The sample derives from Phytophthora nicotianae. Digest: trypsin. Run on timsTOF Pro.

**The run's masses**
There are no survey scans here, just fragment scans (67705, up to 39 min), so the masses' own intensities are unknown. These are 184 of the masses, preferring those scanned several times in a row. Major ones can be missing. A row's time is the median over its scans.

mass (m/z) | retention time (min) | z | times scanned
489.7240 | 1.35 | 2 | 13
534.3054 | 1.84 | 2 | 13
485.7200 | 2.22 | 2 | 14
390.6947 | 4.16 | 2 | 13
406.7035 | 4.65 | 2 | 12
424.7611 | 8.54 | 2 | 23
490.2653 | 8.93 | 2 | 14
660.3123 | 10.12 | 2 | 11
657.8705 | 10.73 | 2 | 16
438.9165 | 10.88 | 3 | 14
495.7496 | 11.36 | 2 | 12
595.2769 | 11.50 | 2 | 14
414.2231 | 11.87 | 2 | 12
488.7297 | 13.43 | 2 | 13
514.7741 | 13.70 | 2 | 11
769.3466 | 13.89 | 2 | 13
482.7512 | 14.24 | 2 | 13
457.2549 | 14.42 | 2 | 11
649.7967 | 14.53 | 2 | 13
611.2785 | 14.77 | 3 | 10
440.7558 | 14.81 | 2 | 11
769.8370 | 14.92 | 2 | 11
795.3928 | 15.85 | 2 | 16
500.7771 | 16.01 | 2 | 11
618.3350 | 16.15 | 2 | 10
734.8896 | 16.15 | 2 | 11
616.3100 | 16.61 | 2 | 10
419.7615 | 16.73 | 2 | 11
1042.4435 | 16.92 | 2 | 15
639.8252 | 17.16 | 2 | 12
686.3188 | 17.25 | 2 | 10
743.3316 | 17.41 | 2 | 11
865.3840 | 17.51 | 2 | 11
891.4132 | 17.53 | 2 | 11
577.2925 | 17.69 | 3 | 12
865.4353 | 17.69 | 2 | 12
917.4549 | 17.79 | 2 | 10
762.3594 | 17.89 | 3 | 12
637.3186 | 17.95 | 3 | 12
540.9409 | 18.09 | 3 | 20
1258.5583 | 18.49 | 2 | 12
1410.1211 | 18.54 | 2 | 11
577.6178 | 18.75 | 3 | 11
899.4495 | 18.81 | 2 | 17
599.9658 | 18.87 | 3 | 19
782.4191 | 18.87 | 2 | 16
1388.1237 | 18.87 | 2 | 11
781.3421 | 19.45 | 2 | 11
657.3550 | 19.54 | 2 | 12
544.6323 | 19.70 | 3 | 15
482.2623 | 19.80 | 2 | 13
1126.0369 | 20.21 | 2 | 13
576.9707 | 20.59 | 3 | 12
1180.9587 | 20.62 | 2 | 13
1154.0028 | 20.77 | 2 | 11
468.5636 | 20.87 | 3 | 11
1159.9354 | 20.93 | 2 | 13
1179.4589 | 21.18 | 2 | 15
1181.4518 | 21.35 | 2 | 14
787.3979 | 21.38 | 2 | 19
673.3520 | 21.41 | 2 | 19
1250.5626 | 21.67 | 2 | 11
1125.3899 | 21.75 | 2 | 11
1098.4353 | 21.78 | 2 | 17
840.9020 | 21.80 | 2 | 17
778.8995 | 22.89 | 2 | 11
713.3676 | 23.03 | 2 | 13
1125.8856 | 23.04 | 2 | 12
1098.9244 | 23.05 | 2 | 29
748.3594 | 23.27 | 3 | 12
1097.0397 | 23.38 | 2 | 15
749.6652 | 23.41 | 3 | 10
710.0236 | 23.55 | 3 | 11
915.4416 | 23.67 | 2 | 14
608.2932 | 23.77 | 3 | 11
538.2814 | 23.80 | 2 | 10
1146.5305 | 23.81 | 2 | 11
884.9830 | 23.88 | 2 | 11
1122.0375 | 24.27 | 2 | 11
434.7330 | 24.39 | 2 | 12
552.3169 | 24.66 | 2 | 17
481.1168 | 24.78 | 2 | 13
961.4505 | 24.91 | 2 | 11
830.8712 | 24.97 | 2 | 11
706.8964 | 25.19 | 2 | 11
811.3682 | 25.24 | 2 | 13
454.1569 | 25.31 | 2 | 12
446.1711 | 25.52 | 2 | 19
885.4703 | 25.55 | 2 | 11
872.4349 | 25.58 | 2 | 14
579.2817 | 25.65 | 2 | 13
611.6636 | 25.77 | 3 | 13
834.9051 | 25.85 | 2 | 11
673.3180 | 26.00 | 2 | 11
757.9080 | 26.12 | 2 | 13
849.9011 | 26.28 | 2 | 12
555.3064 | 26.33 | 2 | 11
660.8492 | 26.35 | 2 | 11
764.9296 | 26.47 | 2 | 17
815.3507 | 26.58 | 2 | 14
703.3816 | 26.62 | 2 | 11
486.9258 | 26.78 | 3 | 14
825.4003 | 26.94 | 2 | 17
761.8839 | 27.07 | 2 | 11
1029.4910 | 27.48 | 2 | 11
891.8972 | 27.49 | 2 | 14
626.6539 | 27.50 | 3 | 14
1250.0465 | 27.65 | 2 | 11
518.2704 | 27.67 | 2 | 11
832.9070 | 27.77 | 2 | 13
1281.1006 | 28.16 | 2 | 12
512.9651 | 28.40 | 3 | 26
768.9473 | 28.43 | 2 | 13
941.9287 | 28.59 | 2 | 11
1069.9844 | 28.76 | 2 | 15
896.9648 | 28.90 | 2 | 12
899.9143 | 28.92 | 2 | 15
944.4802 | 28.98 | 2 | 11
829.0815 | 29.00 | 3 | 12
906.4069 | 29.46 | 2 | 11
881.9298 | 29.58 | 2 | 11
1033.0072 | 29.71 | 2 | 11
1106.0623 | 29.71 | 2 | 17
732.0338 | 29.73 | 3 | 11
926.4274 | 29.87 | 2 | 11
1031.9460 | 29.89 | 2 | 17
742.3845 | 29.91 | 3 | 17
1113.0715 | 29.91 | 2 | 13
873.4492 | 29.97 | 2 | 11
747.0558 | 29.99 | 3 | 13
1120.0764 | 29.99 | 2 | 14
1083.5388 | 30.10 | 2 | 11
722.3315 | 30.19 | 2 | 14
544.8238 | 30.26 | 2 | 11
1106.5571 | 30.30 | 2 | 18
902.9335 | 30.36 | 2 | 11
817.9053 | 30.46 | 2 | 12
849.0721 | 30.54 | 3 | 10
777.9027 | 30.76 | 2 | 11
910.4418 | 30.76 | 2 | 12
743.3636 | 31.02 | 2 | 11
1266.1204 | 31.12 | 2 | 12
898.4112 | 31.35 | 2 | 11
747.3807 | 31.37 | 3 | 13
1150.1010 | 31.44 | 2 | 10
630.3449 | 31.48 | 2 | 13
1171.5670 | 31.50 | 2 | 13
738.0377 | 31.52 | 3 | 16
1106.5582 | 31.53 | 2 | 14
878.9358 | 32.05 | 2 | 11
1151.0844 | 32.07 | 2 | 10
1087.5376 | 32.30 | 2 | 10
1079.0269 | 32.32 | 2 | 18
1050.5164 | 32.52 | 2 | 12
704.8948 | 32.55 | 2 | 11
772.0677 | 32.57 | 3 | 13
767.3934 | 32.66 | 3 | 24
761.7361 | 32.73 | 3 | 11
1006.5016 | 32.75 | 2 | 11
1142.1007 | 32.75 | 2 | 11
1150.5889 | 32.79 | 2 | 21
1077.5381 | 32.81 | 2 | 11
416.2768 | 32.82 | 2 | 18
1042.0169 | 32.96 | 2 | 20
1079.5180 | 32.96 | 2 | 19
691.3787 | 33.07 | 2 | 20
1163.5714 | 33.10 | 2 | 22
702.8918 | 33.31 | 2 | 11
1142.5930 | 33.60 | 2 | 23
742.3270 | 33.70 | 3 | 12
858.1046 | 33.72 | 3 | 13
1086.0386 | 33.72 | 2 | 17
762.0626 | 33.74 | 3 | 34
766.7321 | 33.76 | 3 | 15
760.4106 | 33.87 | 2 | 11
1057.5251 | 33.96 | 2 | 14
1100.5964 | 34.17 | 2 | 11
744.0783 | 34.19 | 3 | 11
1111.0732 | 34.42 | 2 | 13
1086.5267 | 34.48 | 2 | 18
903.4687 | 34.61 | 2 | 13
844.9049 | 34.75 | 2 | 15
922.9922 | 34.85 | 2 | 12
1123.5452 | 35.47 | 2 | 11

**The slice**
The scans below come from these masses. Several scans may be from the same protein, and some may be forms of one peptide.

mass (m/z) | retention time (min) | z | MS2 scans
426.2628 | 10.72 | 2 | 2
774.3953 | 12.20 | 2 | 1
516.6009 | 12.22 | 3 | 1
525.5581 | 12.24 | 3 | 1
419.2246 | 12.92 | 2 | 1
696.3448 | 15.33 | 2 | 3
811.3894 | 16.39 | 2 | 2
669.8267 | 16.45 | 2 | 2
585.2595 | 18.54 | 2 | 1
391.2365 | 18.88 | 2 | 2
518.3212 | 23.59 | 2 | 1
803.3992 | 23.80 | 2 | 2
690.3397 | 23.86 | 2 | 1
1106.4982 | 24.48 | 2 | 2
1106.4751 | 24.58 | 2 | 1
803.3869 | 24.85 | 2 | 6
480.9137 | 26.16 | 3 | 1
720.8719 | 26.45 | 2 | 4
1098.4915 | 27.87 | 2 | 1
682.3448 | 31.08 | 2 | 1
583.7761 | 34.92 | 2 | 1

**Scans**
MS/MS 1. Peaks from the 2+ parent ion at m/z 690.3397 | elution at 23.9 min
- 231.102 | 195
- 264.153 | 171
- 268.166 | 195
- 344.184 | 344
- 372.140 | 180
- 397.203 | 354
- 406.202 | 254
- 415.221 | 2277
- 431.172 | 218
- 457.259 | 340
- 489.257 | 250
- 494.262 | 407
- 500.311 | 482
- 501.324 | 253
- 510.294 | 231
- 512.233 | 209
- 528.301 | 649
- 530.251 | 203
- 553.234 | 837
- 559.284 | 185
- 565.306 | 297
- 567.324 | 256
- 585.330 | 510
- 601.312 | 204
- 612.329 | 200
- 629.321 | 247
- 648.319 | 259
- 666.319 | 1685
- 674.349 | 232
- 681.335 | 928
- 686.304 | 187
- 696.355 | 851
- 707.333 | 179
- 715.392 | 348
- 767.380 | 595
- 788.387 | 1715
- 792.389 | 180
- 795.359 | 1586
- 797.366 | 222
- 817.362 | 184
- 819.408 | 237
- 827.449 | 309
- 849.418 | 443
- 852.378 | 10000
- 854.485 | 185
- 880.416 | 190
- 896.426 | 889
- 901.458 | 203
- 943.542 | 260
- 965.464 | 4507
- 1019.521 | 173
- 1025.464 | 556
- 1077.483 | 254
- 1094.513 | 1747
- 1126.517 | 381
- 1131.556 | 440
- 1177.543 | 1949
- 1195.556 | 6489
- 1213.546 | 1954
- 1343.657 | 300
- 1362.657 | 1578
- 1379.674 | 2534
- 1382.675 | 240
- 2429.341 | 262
Marked peaks:
b3-H2O: 268.166
internal-ITE: 344.184
b4-H2O: 397.203
b4: 415.221
a5: 500.311
b5-H2O: 510.294
b5: 528.301
y5: 553.234
b6-H2O: 567.324
b6: 585.330
y6: 666.319
prec-H2O(2+): 681.335
b7-H2O: 696.355
y8-CH4SO: 788.387
y7: 795.359
b8: 827.449
y8: 852.378
y9: 965.464
y10-NH3: 1077.483
y10: 1094.513
y11-CH4SO: 1131.556
y11-H2O: 1177.543
y11: 1195.556
prec: 1379.674
Candidates:
1. AITELGELM[Oxidation]DSGK 0.99
Protein: Serine carboxypeptidase S28 (L915_19206, W2FTB1)

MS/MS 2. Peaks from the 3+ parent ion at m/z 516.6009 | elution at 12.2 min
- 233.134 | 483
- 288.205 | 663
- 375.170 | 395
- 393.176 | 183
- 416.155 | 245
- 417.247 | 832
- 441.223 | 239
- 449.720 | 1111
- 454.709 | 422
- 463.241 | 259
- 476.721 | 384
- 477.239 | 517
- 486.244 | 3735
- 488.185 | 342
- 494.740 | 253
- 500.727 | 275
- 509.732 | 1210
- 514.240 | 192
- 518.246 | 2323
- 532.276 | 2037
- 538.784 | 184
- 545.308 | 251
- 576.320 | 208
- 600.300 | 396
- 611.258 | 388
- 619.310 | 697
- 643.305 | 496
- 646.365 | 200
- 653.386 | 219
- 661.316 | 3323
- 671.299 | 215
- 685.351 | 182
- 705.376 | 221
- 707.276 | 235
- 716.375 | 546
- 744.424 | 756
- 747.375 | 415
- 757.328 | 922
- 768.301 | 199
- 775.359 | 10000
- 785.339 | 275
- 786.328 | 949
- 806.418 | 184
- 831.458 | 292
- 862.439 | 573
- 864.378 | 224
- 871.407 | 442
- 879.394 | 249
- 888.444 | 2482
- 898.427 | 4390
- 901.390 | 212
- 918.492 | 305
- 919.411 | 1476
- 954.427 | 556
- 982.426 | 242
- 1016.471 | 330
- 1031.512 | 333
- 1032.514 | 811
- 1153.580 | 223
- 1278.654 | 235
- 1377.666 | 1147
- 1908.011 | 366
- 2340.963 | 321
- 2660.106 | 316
Marked peaks:
y3: 463.241
y9(2+): 538.784
y4: 576.320
b7: 685.351
y5: 705.376
y6: 806.418
y12: 1377.666
Candidates:
1. AVTEANVGTEIC[Carbamidomethyl]KR 0.90
Protein: Serine carboxypeptidase S28 (L915_19206, W2FTB1)

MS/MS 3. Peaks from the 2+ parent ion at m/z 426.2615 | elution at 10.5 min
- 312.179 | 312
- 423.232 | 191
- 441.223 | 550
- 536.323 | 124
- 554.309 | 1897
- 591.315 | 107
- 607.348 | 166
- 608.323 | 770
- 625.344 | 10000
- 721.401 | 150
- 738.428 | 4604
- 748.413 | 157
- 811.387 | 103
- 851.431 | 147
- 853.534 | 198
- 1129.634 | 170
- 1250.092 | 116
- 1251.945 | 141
Marked peaks:
y2: 312.179
y3: 441.223
y4: 554.309
y5-NH3: 608.323
y5: 625.344
y6-NH3: 721.401
y6: 738.428
Candidates:
1. ILALEHR 0.50
2. LLALEHR 0.50
Leucine and isoleucine cannot be told apart here.
Protein: Serine carboxypeptidase S28 (L915_19206, W2FTB1)

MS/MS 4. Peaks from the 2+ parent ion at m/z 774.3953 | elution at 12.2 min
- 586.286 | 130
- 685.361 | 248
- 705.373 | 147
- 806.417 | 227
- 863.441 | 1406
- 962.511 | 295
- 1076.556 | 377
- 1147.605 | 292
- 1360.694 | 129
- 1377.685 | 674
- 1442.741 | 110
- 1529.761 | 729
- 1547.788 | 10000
The same neutral mass as scan 2, in a different charge state and at about the same time. The peaks in common include scan 2's b7, y5, y6 and y12.
Marked peaks:
b6: 586.286
b7: 685.361
y5: 705.373
y6: 806.417
y7: 863.441
y8: 962.511
y9: 1076.556
y10: 1147.605
y12: 1377.685
prec: 1547.788
Candidates:
1. AVTEANVGTEIC[Carbamidomethyl]KR 0.99
Protein: Serine carboxypeptidase S28 (L915_19206, W2FTB1)

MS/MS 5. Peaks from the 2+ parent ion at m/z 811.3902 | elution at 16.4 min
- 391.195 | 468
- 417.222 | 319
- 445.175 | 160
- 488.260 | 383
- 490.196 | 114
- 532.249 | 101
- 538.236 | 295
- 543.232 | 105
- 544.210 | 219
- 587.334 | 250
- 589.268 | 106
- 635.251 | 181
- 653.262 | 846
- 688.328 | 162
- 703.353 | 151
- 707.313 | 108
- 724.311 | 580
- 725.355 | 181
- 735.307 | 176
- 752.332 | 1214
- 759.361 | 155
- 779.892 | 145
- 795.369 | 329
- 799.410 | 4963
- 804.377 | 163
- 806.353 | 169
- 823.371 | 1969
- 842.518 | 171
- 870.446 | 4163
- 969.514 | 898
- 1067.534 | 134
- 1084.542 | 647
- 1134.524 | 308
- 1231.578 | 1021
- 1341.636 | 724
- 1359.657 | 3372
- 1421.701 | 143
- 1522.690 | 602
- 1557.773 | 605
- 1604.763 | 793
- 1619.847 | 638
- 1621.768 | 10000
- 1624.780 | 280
Marked peaks:
b3: 391.195
y4: 417.222
y5: 488.260
internal-QM[Oxidation]DV: 490.196
b4: 538.236
y6: 587.334
b5-CH4SO: 589.268
b5-H2O: 635.251
b5: 653.262
b6-CH4SO: 688.328
b6-NH3: 735.307
b6: 752.332
a7: 795.369
y8: 799.410
b7: 823.371
y9: 870.446
y10: 969.514
y11: 1084.542
b10: 1134.524
y12: 1231.578
y13-H2O: 1341.636
y14: 1522.690
prec: 1621.768
Candidates:
1. VYQM[Oxidation]DVAPDVAGANR 0.99
Protein: Serine carboxypeptidase S28 (L915_19206, W2FTB1)

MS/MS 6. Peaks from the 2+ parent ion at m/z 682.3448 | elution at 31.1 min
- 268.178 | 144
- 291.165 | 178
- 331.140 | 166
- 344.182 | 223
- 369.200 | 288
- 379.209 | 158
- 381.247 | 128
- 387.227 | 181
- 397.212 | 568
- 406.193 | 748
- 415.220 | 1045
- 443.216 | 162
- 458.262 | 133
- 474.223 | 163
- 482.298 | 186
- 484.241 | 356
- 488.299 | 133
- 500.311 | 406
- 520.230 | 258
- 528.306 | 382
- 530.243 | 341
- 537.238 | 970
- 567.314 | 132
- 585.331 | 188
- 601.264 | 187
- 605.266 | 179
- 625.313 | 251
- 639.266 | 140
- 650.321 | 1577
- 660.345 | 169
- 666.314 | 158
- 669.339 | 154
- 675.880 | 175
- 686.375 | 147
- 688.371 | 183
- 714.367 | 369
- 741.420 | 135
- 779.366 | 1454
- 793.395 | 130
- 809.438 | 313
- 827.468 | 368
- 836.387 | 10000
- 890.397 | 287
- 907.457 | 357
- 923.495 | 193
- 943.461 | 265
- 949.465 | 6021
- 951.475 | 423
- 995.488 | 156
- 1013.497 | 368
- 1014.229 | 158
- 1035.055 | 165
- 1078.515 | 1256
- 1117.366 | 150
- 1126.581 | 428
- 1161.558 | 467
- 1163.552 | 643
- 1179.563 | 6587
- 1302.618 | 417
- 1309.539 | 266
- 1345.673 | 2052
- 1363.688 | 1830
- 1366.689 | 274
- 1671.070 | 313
Relative to scan 1, the neutral mass is about 15.99 Da lighter. The peaks in common include that scan's b4, b5 and b6. Moved by the same mass: that scan's y5 to 537.238, y6 to 650.321, y7 to 779.366, y8 to 836.387, y9 to 949.465.
Marked peaks:
y3: 291.165
internal-ITE: 344.182
a4: 387.227
b4-H2O: 397.212
y4: 406.193
b4: 415.220
a5: 500.311
b5: 528.306
y5: 537.238
b6-H2O: 567.314
b6: 585.331
y6: 650.321
a7: 686.375
b7: 714.367
y7: 779.366
b8-H2O: 809.438
y8: 836.387
y9: 949.465
y10: 1078.515
y11-H2O: 1161.558
y11: 1179.563
prec: 1363.688
Candidates:
1. AITELGELMDSGK 0.99
Protein: Serine carboxypeptidase S28 (L915_19206, W2FTB1)

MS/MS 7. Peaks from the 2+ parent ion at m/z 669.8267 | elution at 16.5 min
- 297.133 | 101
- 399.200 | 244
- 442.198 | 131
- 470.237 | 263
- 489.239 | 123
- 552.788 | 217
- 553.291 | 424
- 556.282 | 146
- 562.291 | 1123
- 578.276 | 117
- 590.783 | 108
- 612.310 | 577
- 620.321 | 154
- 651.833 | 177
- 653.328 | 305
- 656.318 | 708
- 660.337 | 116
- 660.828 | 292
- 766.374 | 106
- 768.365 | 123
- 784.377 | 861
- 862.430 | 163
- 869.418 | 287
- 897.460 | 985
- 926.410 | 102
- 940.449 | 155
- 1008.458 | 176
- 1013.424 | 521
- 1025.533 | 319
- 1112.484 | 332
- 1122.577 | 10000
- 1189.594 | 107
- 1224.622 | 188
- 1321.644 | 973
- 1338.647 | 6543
Marked peaks:
y3: 399.200
b4: 442.198
y4: 470.237
y9-H2O(2+): 552.788
y10(2+): 612.310
y5: 656.318
prec-H2O(2+): 660.828
y6: 784.377
b7: 869.418
y7: 897.460
b8: 940.449
y9: 1122.577
prec: 1338.647
Candidates:
1. DTPQLQWAHDK 0.99
Protein: Serine carboxypeptidase S28 (L915_19206, W2FTB1)

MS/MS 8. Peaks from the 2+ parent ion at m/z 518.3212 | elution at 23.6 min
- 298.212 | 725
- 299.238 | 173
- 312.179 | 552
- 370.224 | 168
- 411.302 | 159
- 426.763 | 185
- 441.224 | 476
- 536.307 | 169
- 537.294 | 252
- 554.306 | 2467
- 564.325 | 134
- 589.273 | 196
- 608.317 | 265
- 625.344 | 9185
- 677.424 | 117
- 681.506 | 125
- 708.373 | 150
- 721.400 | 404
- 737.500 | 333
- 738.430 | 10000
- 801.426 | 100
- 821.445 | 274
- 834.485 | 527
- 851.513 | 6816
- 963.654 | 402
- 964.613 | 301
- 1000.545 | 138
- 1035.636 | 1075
Marked peaks:
b3: 298.212
y2: 312.179
b4: 411.302
y3: 441.224
y4: 554.306
y5-NH3: 608.317
y5: 625.344
y6-NH3: 721.400
y6: 738.430
y7-NH3: 834.485
y7: 851.513
prec: 1035.636
Candidates:
1. ALLLALEHR 0.99
Protein: Serine carboxypeptidase S28 (L915_19206, W2FTB1)

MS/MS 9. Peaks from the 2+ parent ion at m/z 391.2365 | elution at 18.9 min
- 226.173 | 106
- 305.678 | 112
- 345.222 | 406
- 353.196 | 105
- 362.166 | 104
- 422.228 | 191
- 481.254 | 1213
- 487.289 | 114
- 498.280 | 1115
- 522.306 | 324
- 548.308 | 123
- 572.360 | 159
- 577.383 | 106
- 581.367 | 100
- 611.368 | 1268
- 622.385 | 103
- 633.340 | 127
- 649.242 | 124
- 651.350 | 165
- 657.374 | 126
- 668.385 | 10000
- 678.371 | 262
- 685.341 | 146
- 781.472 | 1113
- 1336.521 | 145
Marked peaks: none
Candidates: none found

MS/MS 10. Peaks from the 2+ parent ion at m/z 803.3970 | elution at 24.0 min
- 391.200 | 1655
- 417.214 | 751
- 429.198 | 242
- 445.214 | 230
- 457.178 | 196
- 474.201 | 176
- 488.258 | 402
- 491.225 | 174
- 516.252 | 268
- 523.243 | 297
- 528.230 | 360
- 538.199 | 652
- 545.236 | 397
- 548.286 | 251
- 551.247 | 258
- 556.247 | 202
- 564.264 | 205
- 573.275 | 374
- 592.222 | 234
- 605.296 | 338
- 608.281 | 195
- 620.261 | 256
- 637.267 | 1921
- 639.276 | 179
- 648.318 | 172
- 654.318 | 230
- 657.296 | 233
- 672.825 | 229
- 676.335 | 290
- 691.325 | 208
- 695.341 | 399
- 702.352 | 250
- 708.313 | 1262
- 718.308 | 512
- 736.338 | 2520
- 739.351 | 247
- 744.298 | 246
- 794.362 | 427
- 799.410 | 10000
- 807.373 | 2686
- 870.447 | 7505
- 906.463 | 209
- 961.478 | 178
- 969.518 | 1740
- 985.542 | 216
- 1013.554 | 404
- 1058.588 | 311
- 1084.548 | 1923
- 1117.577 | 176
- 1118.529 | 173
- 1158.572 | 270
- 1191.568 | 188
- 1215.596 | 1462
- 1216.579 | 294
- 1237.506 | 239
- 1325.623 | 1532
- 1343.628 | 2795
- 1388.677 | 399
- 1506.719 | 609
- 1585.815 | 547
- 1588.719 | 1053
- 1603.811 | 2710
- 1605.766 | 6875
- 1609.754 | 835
Relative to scan 5, the neutral mass is about 15.99 Da lighter. The peaks in common include scan 5's b3, y4, y5, y8, y9, y10 and y11. Moved by the same mass: that scan's b5 to 637.267, b6 to 736.338, b7 to 807.373, b10 to 1118.529, y12 to 1215.596.
Marked peaks:
b3: 391.200
y4: 417.214
internal-QMDV: 474.201
y5: 488.258
internal-YQMD: 538.199
y12(2+): 608.281
b5: 637.267
y7: 702.352
b6: 736.338
y8: 799.410
b7: 807.373
y9: 870.447
y10: 969.518
y11: 1084.548
b10: 1118.529
y12: 1215.596
y13-H2O: 1325.623
y13: 1343.628
y14: 1506.719
Candidates:
1. VYQMDVAPDVAGANR 0.99
Protein: Serine carboxypeptidase S28 (L915_19206, W2FTB1)

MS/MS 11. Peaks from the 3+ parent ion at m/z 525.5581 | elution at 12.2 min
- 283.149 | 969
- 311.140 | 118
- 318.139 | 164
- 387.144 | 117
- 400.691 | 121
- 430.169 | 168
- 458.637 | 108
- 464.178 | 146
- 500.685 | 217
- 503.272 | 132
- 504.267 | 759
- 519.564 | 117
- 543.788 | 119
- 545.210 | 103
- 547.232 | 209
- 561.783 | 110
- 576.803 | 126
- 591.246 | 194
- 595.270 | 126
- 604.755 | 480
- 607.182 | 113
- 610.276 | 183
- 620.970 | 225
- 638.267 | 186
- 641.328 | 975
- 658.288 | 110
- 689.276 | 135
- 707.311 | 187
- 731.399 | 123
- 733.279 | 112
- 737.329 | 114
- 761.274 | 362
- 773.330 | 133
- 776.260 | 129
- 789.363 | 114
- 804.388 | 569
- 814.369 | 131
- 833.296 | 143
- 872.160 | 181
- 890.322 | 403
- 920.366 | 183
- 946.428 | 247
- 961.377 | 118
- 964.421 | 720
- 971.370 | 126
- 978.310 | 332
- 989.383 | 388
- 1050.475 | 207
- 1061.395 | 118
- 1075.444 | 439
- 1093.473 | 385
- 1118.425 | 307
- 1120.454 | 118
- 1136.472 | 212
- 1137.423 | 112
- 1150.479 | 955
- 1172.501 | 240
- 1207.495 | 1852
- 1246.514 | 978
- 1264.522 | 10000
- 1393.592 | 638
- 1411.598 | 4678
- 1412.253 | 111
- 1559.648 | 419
Marked peaks:
a2: 283.149
b2: 311.140
y4: 504.267
prec-H2O(3+): 519.564
y8(2+): 547.232
y5: 641.328
y6: 804.388
y7: 964.421
y8-H2O: 1075.444
y8: 1093.473
y9: 1150.479
y10: 1207.495
y11-H2O: 1246.514
y11: 1264.522
y12-H2O: 1393.592
y12: 1411.598
Candidates:
1. YFGGGEC[Carbamidomethyl]YHEVEK 0.99
Protein: Serine carboxypeptidase S28 (L915_19206, W2FTB1)

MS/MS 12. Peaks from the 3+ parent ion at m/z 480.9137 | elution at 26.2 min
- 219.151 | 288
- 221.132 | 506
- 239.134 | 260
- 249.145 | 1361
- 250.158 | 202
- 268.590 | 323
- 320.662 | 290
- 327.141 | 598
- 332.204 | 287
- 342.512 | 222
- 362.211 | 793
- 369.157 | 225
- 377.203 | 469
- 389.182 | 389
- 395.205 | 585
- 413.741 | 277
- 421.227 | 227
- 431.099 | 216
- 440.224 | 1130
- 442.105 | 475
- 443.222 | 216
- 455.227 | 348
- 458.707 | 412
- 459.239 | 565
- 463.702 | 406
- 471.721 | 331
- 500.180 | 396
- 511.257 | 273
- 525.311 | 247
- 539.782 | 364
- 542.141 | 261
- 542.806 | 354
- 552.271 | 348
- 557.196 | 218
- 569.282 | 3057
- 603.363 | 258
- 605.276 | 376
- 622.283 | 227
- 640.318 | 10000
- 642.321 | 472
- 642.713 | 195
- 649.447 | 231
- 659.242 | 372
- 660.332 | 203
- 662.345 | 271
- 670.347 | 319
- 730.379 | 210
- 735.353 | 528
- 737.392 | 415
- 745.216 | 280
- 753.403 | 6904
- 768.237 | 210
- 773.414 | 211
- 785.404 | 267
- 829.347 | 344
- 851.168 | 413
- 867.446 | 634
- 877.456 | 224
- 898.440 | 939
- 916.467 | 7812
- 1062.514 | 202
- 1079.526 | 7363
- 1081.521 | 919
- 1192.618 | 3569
Marked peaks:
a2: 221.132
y5(2+): 320.662
b3: 362.211
y6(2+): 377.203
internal-YYLA: 511.257
y4: 569.282
y5: 640.318
y10(2+): 670.347
y6: 753.403
y7: 916.467
y8-NH3: 1062.514
y8: 1079.526
y9: 1192.618
Candidates:
1. TFIYYLAEQHR 0.99
Protein: Serine carboxypeptidase S28 (L915_19206, W2FTB1)

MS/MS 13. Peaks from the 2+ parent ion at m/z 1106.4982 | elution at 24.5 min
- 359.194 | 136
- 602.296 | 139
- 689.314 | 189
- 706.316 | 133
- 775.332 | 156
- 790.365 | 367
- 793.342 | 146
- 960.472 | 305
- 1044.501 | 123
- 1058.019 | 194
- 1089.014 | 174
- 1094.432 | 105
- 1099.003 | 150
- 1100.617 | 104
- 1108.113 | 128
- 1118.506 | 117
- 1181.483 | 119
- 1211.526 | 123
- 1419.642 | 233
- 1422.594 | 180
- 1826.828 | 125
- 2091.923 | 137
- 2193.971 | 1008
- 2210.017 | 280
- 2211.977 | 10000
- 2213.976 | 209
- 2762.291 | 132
Marked peaks:
y5: 689.314
b7: 706.316
b8-H2O: 775.332
y6: 790.365
b8: 793.342
y8: 960.472
b11: 1094.432
b12: 1181.483
y13: 1419.642
b15: 1422.594
prec: 2211.977
Candidates:
1. TADVAM[Oxidation]TSADDSAGLTSYYEK 0.90
Protein: 26S protease regulatory subunit 8 (L914_03967, W2LP13)

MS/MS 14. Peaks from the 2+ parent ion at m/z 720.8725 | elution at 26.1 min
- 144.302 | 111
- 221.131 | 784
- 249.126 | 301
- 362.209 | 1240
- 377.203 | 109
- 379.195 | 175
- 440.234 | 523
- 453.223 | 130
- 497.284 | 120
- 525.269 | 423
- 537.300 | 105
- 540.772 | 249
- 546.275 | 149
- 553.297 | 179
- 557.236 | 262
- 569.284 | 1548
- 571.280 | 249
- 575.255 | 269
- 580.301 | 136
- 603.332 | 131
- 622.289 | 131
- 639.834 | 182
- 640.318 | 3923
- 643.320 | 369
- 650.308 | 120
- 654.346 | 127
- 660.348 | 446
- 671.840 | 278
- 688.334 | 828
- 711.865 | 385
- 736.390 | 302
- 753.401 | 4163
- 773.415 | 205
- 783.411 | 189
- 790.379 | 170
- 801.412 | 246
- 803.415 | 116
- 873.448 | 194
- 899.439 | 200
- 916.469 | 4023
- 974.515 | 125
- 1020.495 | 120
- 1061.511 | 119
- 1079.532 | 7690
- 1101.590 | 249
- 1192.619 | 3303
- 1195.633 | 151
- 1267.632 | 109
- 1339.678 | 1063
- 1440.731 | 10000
The same neutral mass as scan 12, at another charge and at about the same time. The peaks in common include that scan's b3, y4, y5, y6, y6(2+), y7, y8 and y9.
Marked peaks:
a2: 221.131
b2: 249.126
b3: 362.209
y6(2+): 377.203
y3: 440.234
b4: 525.269
y4: 569.284
y5: 640.318
b5: 688.334
prec-H2O(2+): 711.865
y6: 753.401
b6-H2O: 783.411
b6: 801.412
y7-NH3: 899.439
y7: 916.469
y8-H2O: 1061.511
y8: 1079.532
y9: 1192.619
y10: 1339.678
prec: 1440.731
Candidates:
1. TFIYYLAEQHR 0.99
Protein: Serine carboxypeptidase S28 (L915_19206, W2FTB1)

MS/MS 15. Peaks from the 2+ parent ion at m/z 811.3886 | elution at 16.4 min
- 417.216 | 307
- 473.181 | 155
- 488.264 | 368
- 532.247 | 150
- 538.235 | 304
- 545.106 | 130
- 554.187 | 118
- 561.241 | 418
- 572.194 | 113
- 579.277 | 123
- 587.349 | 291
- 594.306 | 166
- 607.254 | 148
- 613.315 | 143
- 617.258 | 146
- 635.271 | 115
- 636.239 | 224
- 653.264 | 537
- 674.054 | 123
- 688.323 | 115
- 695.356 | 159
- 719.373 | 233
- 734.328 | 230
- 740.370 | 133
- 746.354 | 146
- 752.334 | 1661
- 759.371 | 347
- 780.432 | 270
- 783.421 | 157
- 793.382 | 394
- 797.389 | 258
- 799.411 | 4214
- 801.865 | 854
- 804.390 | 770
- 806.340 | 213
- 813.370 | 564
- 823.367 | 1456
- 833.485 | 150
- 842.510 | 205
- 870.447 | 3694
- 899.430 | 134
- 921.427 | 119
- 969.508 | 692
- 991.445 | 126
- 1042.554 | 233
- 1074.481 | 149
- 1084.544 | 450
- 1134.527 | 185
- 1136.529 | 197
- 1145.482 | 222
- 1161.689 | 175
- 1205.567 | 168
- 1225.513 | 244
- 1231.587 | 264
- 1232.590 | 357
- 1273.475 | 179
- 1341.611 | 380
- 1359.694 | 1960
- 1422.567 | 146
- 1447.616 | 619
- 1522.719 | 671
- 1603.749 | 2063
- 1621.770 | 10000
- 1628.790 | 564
The same precursor as scan 5 and at about the same time. Recurring here: that scan's y4, y5, y8, y9, y10, y11, y12 and y14.
Marked peaks:
y4: 417.216
y5: 488.264
b4: 538.235
b5-NH3: 636.239
b5: 653.264
b6-H2O: 734.328
b6: 752.334
b7-CH4SO: 759.371
y8: 799.411
b7-NH3: 806.340
b7: 823.367
y9: 870.447
y10: 969.508
y11: 1084.544
b10: 1134.527
b11: 1205.567
y12: 1231.587
y12 M+1: 1232.590
y13-H2O: 1341.611
y14: 1522.719
prec: 1621.770
Candidates:
1. VYQM[Oxidation]DVAPDVAGANR 0.99
Protein: Serine carboxypeptidase S28 (L915_19206, W2FTB1)

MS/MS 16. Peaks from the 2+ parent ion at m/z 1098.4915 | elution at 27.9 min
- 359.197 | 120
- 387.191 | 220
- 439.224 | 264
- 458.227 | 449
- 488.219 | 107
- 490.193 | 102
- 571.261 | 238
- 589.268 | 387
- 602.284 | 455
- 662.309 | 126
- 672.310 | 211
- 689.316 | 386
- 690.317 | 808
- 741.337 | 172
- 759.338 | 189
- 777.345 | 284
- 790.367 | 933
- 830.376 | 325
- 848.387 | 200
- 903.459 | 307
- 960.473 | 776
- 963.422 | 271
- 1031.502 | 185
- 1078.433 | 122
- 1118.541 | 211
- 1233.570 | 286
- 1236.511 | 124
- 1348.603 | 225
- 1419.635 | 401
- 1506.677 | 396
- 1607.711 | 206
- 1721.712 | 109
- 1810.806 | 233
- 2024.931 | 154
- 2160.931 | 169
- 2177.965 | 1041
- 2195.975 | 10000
Against scan 13, the neutral mass is about 16.01 Da lighter. Recurring here: that scan's y5, y6, y8 and y13. Shifted by that mass: scan 13's b7 to 690.317, b8 to 777.345, b11 to 1078.433.
Marked peaks:
a4: 359.197
b4: 387.191
y3: 439.224
b5: 458.227
b6-H2O: 571.261
b6: 589.268
y4: 602.284
b7-H2O: 672.310
y5: 689.316
b7: 690.317
b8-H2O: 759.338
b8: 777.345
y6: 790.367
b9-H2O: 830.376
b9: 848.387
y7: 903.459
y8: 960.473
b10: 963.422
y9: 1031.502
b11: 1078.433
y10: 1118.541
y11: 1233.570
b13: 1236.511
y12: 1348.603
y13: 1419.635
y14: 1506.677
y15: 1607.711
y16-NH3: 1721.712
prec: 2195.975
Candidates:
1. TADVAMTSADDSAGLTSYYEK 0.99
Protein: 26S protease regulatory subunit 8 (L914_03967, W2LP13)

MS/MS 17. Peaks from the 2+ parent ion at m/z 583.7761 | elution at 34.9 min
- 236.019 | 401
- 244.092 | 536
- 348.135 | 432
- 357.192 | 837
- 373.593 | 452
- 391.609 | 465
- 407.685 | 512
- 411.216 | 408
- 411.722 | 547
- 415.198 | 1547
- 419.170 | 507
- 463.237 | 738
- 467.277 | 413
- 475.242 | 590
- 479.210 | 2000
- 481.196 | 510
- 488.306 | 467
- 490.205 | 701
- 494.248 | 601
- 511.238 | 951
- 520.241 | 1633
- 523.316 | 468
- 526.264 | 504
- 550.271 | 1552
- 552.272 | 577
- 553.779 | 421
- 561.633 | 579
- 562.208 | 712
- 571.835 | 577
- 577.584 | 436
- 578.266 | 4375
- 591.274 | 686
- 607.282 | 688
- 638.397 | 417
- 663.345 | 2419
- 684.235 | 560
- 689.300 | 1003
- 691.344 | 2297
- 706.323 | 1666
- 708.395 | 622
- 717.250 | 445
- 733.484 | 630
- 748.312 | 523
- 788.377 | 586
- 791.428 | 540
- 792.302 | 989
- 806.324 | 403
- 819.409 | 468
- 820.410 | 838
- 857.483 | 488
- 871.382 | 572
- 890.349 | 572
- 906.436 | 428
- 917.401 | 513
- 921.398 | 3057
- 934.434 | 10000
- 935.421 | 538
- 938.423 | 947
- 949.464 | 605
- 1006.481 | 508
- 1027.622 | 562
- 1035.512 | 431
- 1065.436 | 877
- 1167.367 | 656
Marked peaks:
y3: 348.135
b3: 415.198
internal-WYL: 463.237
internal-YLQD: 520.241
b4: 578.266
b5: 691.344
b6: 819.409
a7: 906.436
b7-NH3: 917.401
y7-NH3: 921.398
b7: 934.434
y7: 938.423
Candidates:
1. VEWYLQDVD 0.98
Protein: Serine carboxypeptidase S28 (L915_19206, W2FTB1)

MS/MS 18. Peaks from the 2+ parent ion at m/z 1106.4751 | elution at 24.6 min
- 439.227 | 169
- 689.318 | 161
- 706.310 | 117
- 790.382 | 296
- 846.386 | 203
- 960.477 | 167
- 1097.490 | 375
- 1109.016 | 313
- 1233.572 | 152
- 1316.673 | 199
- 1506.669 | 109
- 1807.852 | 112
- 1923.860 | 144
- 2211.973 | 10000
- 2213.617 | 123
The same precursor as scan 13 and at about the same time. The peaks in common include that scan's b7, y5 and y8.
Marked peaks:
y3: 439.227
y5: 689.318
b7: 706.310
y8: 960.477
prec-H2O(2+): 1097.490
y11: 1233.572
y14: 1506.669
prec: 2211.973
Candidates:
1. TADVAM[Oxidation]TSADDSAGLTSYYEK 0.90
Protein: 26S protease regulatory subunit 8 (L914_03967, W2LP13)

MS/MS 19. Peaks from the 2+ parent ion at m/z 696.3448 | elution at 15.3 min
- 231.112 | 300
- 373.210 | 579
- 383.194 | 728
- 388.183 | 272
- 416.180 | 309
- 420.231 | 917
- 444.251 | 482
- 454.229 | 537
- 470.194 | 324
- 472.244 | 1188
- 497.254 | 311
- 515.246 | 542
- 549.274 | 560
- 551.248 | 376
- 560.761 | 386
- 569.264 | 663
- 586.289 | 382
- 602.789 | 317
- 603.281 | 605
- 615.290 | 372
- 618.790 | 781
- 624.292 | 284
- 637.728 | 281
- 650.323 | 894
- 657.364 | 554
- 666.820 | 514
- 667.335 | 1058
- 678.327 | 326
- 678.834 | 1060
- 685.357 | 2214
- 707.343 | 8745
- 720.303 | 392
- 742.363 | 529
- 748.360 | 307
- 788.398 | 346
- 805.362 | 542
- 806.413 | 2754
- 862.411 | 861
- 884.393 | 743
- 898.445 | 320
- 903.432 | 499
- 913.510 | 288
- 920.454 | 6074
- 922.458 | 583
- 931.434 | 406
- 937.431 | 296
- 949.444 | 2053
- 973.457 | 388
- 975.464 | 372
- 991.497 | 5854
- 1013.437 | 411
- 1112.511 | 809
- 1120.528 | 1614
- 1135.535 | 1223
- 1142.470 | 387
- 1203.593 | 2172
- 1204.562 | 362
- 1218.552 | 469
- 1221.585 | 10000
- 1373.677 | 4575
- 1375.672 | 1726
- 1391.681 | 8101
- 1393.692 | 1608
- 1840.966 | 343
Relative to scan 4, the neutral mass is about 156.10 Da lighter. Recurring here: that scan's b6 and b7. Shifted by that mass: that scan's y5 to 549.274 (y4 here), y6 to 650.323 (y5 here), y7 to 707.343 (y6 here), y8 to 806.413 (y7 here), y9 to 920.454 (y8 here).
Marked peaks:
b4-H2O: 383.194
internal-TEAN: 416.180
y3: 420.231
a5: 444.251
b5-H2O: 454.229
b5: 472.244
y4: 549.274
b6-NH3: 569.264
b6: 586.289
y11-NH3(2+): 602.789
y5: 650.323
a7: 657.364
b7: 685.357
y6: 707.343
y7-H2O: 788.398
y7: 806.413
y8-NH3: 903.432
y8: 920.454
y9: 991.497
y10: 1120.528
y11-NH3: 1204.562
y11: 1221.585
Candidates:
1. AVTEANVGTEIC[Carbamidomethyl]K 0.99
Protein: Serine carboxypeptidase S28 (L915_19206, W2FTB1)

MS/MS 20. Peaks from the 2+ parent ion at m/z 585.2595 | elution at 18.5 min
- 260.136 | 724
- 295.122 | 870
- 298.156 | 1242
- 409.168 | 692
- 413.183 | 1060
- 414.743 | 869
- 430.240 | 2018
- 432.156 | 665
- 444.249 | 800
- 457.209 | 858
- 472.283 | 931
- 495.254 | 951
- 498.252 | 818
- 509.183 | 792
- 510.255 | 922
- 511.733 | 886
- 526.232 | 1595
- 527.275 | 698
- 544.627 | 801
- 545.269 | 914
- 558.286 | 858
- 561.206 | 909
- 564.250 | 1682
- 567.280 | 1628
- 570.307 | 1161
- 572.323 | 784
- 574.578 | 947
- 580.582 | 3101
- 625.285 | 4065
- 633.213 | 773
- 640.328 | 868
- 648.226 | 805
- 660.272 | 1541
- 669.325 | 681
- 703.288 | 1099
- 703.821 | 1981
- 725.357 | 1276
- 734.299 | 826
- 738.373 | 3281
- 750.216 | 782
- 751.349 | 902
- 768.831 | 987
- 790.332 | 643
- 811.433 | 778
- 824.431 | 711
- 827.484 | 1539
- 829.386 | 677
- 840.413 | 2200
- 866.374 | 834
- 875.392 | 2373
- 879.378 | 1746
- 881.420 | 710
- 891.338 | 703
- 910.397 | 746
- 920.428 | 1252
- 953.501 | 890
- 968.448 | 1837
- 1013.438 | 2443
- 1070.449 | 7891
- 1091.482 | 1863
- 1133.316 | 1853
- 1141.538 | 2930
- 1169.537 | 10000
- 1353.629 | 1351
Marked peaks:
b4: 432.156
internal-LDSK: 444.249
y4: 510.255
b9(2+): 511.733
y5: 625.285
b6: 660.272
y6: 738.373
b8: 875.392
y8: 1013.438
y9: 1070.449
Candidates:
1. VGDC[Carbamidomethyl]LDSKFE 0.99
Protein: Serine carboxypeptidase S28 (L915_19206, W2FTB1)

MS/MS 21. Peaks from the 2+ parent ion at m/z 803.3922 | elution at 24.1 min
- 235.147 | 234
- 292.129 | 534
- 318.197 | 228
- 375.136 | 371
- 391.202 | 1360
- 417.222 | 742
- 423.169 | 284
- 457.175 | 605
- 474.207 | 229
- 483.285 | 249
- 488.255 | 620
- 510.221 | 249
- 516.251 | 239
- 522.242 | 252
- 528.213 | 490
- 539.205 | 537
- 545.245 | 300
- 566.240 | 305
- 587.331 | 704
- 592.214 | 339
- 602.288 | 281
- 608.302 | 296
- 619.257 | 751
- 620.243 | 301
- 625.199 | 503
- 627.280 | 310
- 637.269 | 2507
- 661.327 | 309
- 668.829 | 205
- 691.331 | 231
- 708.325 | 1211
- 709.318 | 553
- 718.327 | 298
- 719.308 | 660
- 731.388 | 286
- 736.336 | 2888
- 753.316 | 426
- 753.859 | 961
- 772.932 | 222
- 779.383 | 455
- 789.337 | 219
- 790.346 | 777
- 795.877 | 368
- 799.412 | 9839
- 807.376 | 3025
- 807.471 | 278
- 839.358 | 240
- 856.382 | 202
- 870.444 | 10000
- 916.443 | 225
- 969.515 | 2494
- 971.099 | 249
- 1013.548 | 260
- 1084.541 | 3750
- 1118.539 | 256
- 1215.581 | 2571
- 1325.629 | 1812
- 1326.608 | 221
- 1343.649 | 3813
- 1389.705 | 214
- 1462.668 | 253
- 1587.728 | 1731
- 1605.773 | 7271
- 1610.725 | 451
Same precursor as scan 10 and at about the same time. Shared peaks include that scan's y4, y5, y8, y9, y10, y11, y12 and y13.
Marked peaks:
a2: 235.147
internal-YQ: 292.129
internal-QMD: 375.136
b3: 391.202
y4: 417.222
internal-YQM: 423.169
internal-QMDV: 474.207
y5: 488.255
b4: 522.242
y6: 587.331
y12(2+): 608.302
b5-H2O: 619.257
b5-NH3: 620.243
b5: 637.269
b6-H2O: 718.327
b6-NH3: 719.308
b6: 736.336
y14(2+): 753.859
a7: 779.383
b7-NH3: 790.346
y8: 799.412
b7: 807.376
y9: 870.444
y10: 969.515
y11: 1084.541
b10: 1118.539
y12: 1215.581
y13-H2O: 1325.629
y13-NH3: 1326.608
y13: 1343.649
prec: 1605.773
Candidates:
1. VYQMDVAPDVAGANR 0.99
Protein: Serine carboxypeptidase S28 (L915_19206, W2FTB1)

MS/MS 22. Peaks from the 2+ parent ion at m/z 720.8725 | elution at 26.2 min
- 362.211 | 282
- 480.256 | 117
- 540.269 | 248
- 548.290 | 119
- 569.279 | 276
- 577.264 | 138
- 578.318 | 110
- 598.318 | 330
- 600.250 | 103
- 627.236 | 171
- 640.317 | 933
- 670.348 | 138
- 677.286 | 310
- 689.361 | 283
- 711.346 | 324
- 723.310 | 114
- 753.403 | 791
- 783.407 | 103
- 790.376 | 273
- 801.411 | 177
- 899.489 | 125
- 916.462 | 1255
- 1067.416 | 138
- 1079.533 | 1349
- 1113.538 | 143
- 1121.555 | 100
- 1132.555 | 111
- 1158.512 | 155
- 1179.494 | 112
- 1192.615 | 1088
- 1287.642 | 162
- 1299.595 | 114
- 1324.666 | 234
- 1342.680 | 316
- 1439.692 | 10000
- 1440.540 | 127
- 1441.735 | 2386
The same precursor as scan 14 and at about the same time. Recurring here: that scan's b3, b6, y4, y5, y6, y7, y8 and y9.
Marked peaks:
b3: 362.211
y8(2+): 540.269
y4: 569.279
y5: 640.317
y10(2+): 670.348
y6: 753.403
b6-H2O: 783.407
b6: 801.411
y7: 916.462
y8: 1079.533
y9: 1192.615
Candidates:
1. TFIYYLAEQHR 0.99
Protein: Serine carboxypeptidase S28 (L915_19206, W2FTB1)

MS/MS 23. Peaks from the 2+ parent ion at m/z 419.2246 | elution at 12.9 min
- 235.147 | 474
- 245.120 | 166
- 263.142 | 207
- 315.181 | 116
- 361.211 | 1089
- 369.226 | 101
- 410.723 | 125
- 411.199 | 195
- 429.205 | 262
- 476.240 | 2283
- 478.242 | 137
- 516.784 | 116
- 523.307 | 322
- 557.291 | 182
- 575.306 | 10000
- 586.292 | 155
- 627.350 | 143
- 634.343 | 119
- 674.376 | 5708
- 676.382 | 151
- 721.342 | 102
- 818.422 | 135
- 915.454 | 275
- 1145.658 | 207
Marked peaks:
a2: 235.147
y2-NH3: 245.120
b2: 263.142
y3: 361.211
y4: 476.240
y5-H2O: 557.291
y5: 575.306
y6: 674.376
Candidates:
1. YVVDVDK 0.99
Protein: 26S protease regulatory subunit 8 (L914_03967, W2LP13)

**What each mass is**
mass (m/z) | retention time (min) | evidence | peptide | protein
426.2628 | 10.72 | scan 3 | ILALEHR (I or L uncertain) | Serine carboxypeptidase S28 (W2FTB1)
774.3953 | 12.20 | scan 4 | AVTEANVGTEIC[Carbamidomethyl]KR | Serine carboxypeptidase S28 (W2FTB1)
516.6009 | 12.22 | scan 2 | AVTEANVGTEIC[Carbamidomethyl]KR | Serine carboxypeptidase S28 (W2FTB1)
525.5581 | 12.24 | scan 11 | YFGGGEC[Carbamidomethyl]YHEVEK | Serine carboxypeptidase S28 (W2FTB1)
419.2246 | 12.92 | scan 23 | YVVDVDK | 26S protease regulatory subunit 8 (W2LP13)
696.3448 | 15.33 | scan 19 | AVTEANVGTEIC[Carbamidomethyl]K | Serine carboxypeptidase S28 (W2FTB1)
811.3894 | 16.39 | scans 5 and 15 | VYQM[Oxidation]DVAPDVAGANR | Serine carboxypeptidase S28 (W2FTB1)
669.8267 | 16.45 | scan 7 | DTPQLQWAHDK | Serine carboxypeptidase S28 (W2FTB1)
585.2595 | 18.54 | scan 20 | VGDC[Carbamidomethyl]LDSKFE | Serine carboxypeptidase S28 (W2FTB1)
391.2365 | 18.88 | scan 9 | no label | -
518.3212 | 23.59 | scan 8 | ALLLALEHR | Serine carboxypeptidase S28 (W2FTB1)
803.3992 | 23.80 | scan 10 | VYQMDVAPDVAGANR | Serine carboxypeptidase S28 (W2FTB1)
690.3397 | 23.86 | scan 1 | AITELGELM[Oxidation]DSGK | Serine carboxypeptidase S28 (W2FTB1)
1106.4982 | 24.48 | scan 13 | TADVAM[Oxidation]TSADDSAGLTSYYEK | 26S protease regulatory subunit 8 (W2LP13)
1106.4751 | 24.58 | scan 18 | TADVAM[Oxidation]TSADDSAGLTSYYEK | 26S protease regulatory subunit 8 (W2LP13)
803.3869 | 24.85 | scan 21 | VYQMDVAPDVAGANR | Serine carboxypeptidase S28 (W2FTB1)
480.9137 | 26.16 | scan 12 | TFIYYLAEQHR | Serine carboxypeptidase S28 (W2FTB1)
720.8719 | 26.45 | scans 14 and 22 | TFIYYLAEQHR | Serine carboxypeptidase S28 (W2FTB1)
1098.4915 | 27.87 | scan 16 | TADVAMTSADDSAGLTSYYEK | 26S protease regulatory subunit 8 (W2LP13)
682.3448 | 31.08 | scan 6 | AITELGELMDSGK | Serine carboxypeptidase S28 (W2FTB1)
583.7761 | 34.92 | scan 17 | VEWYLQDVD | Serine carboxypeptidase S28 (W2FTB1)

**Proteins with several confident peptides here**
- Scans 1, 2, 3, 4, 5, 6, 7, 8, 10, 11, 12, 14, 15, 17, 19, 20, 21 and 22: 11 peptides of Serine carboxypeptidase S28 (L915_19206, W2FTB1). These scans cover residues 121-140, 238-263, 338-347, 397-425, 484-494 and 499-507 of its 526 residues.
- Scans 13, 16, 18 and 23: 2 peptides of 26S protease regulatory subunit 8 (L914_03967, W2LP13). These scans cover residues 2-22 and 91-97 of its 401 residues.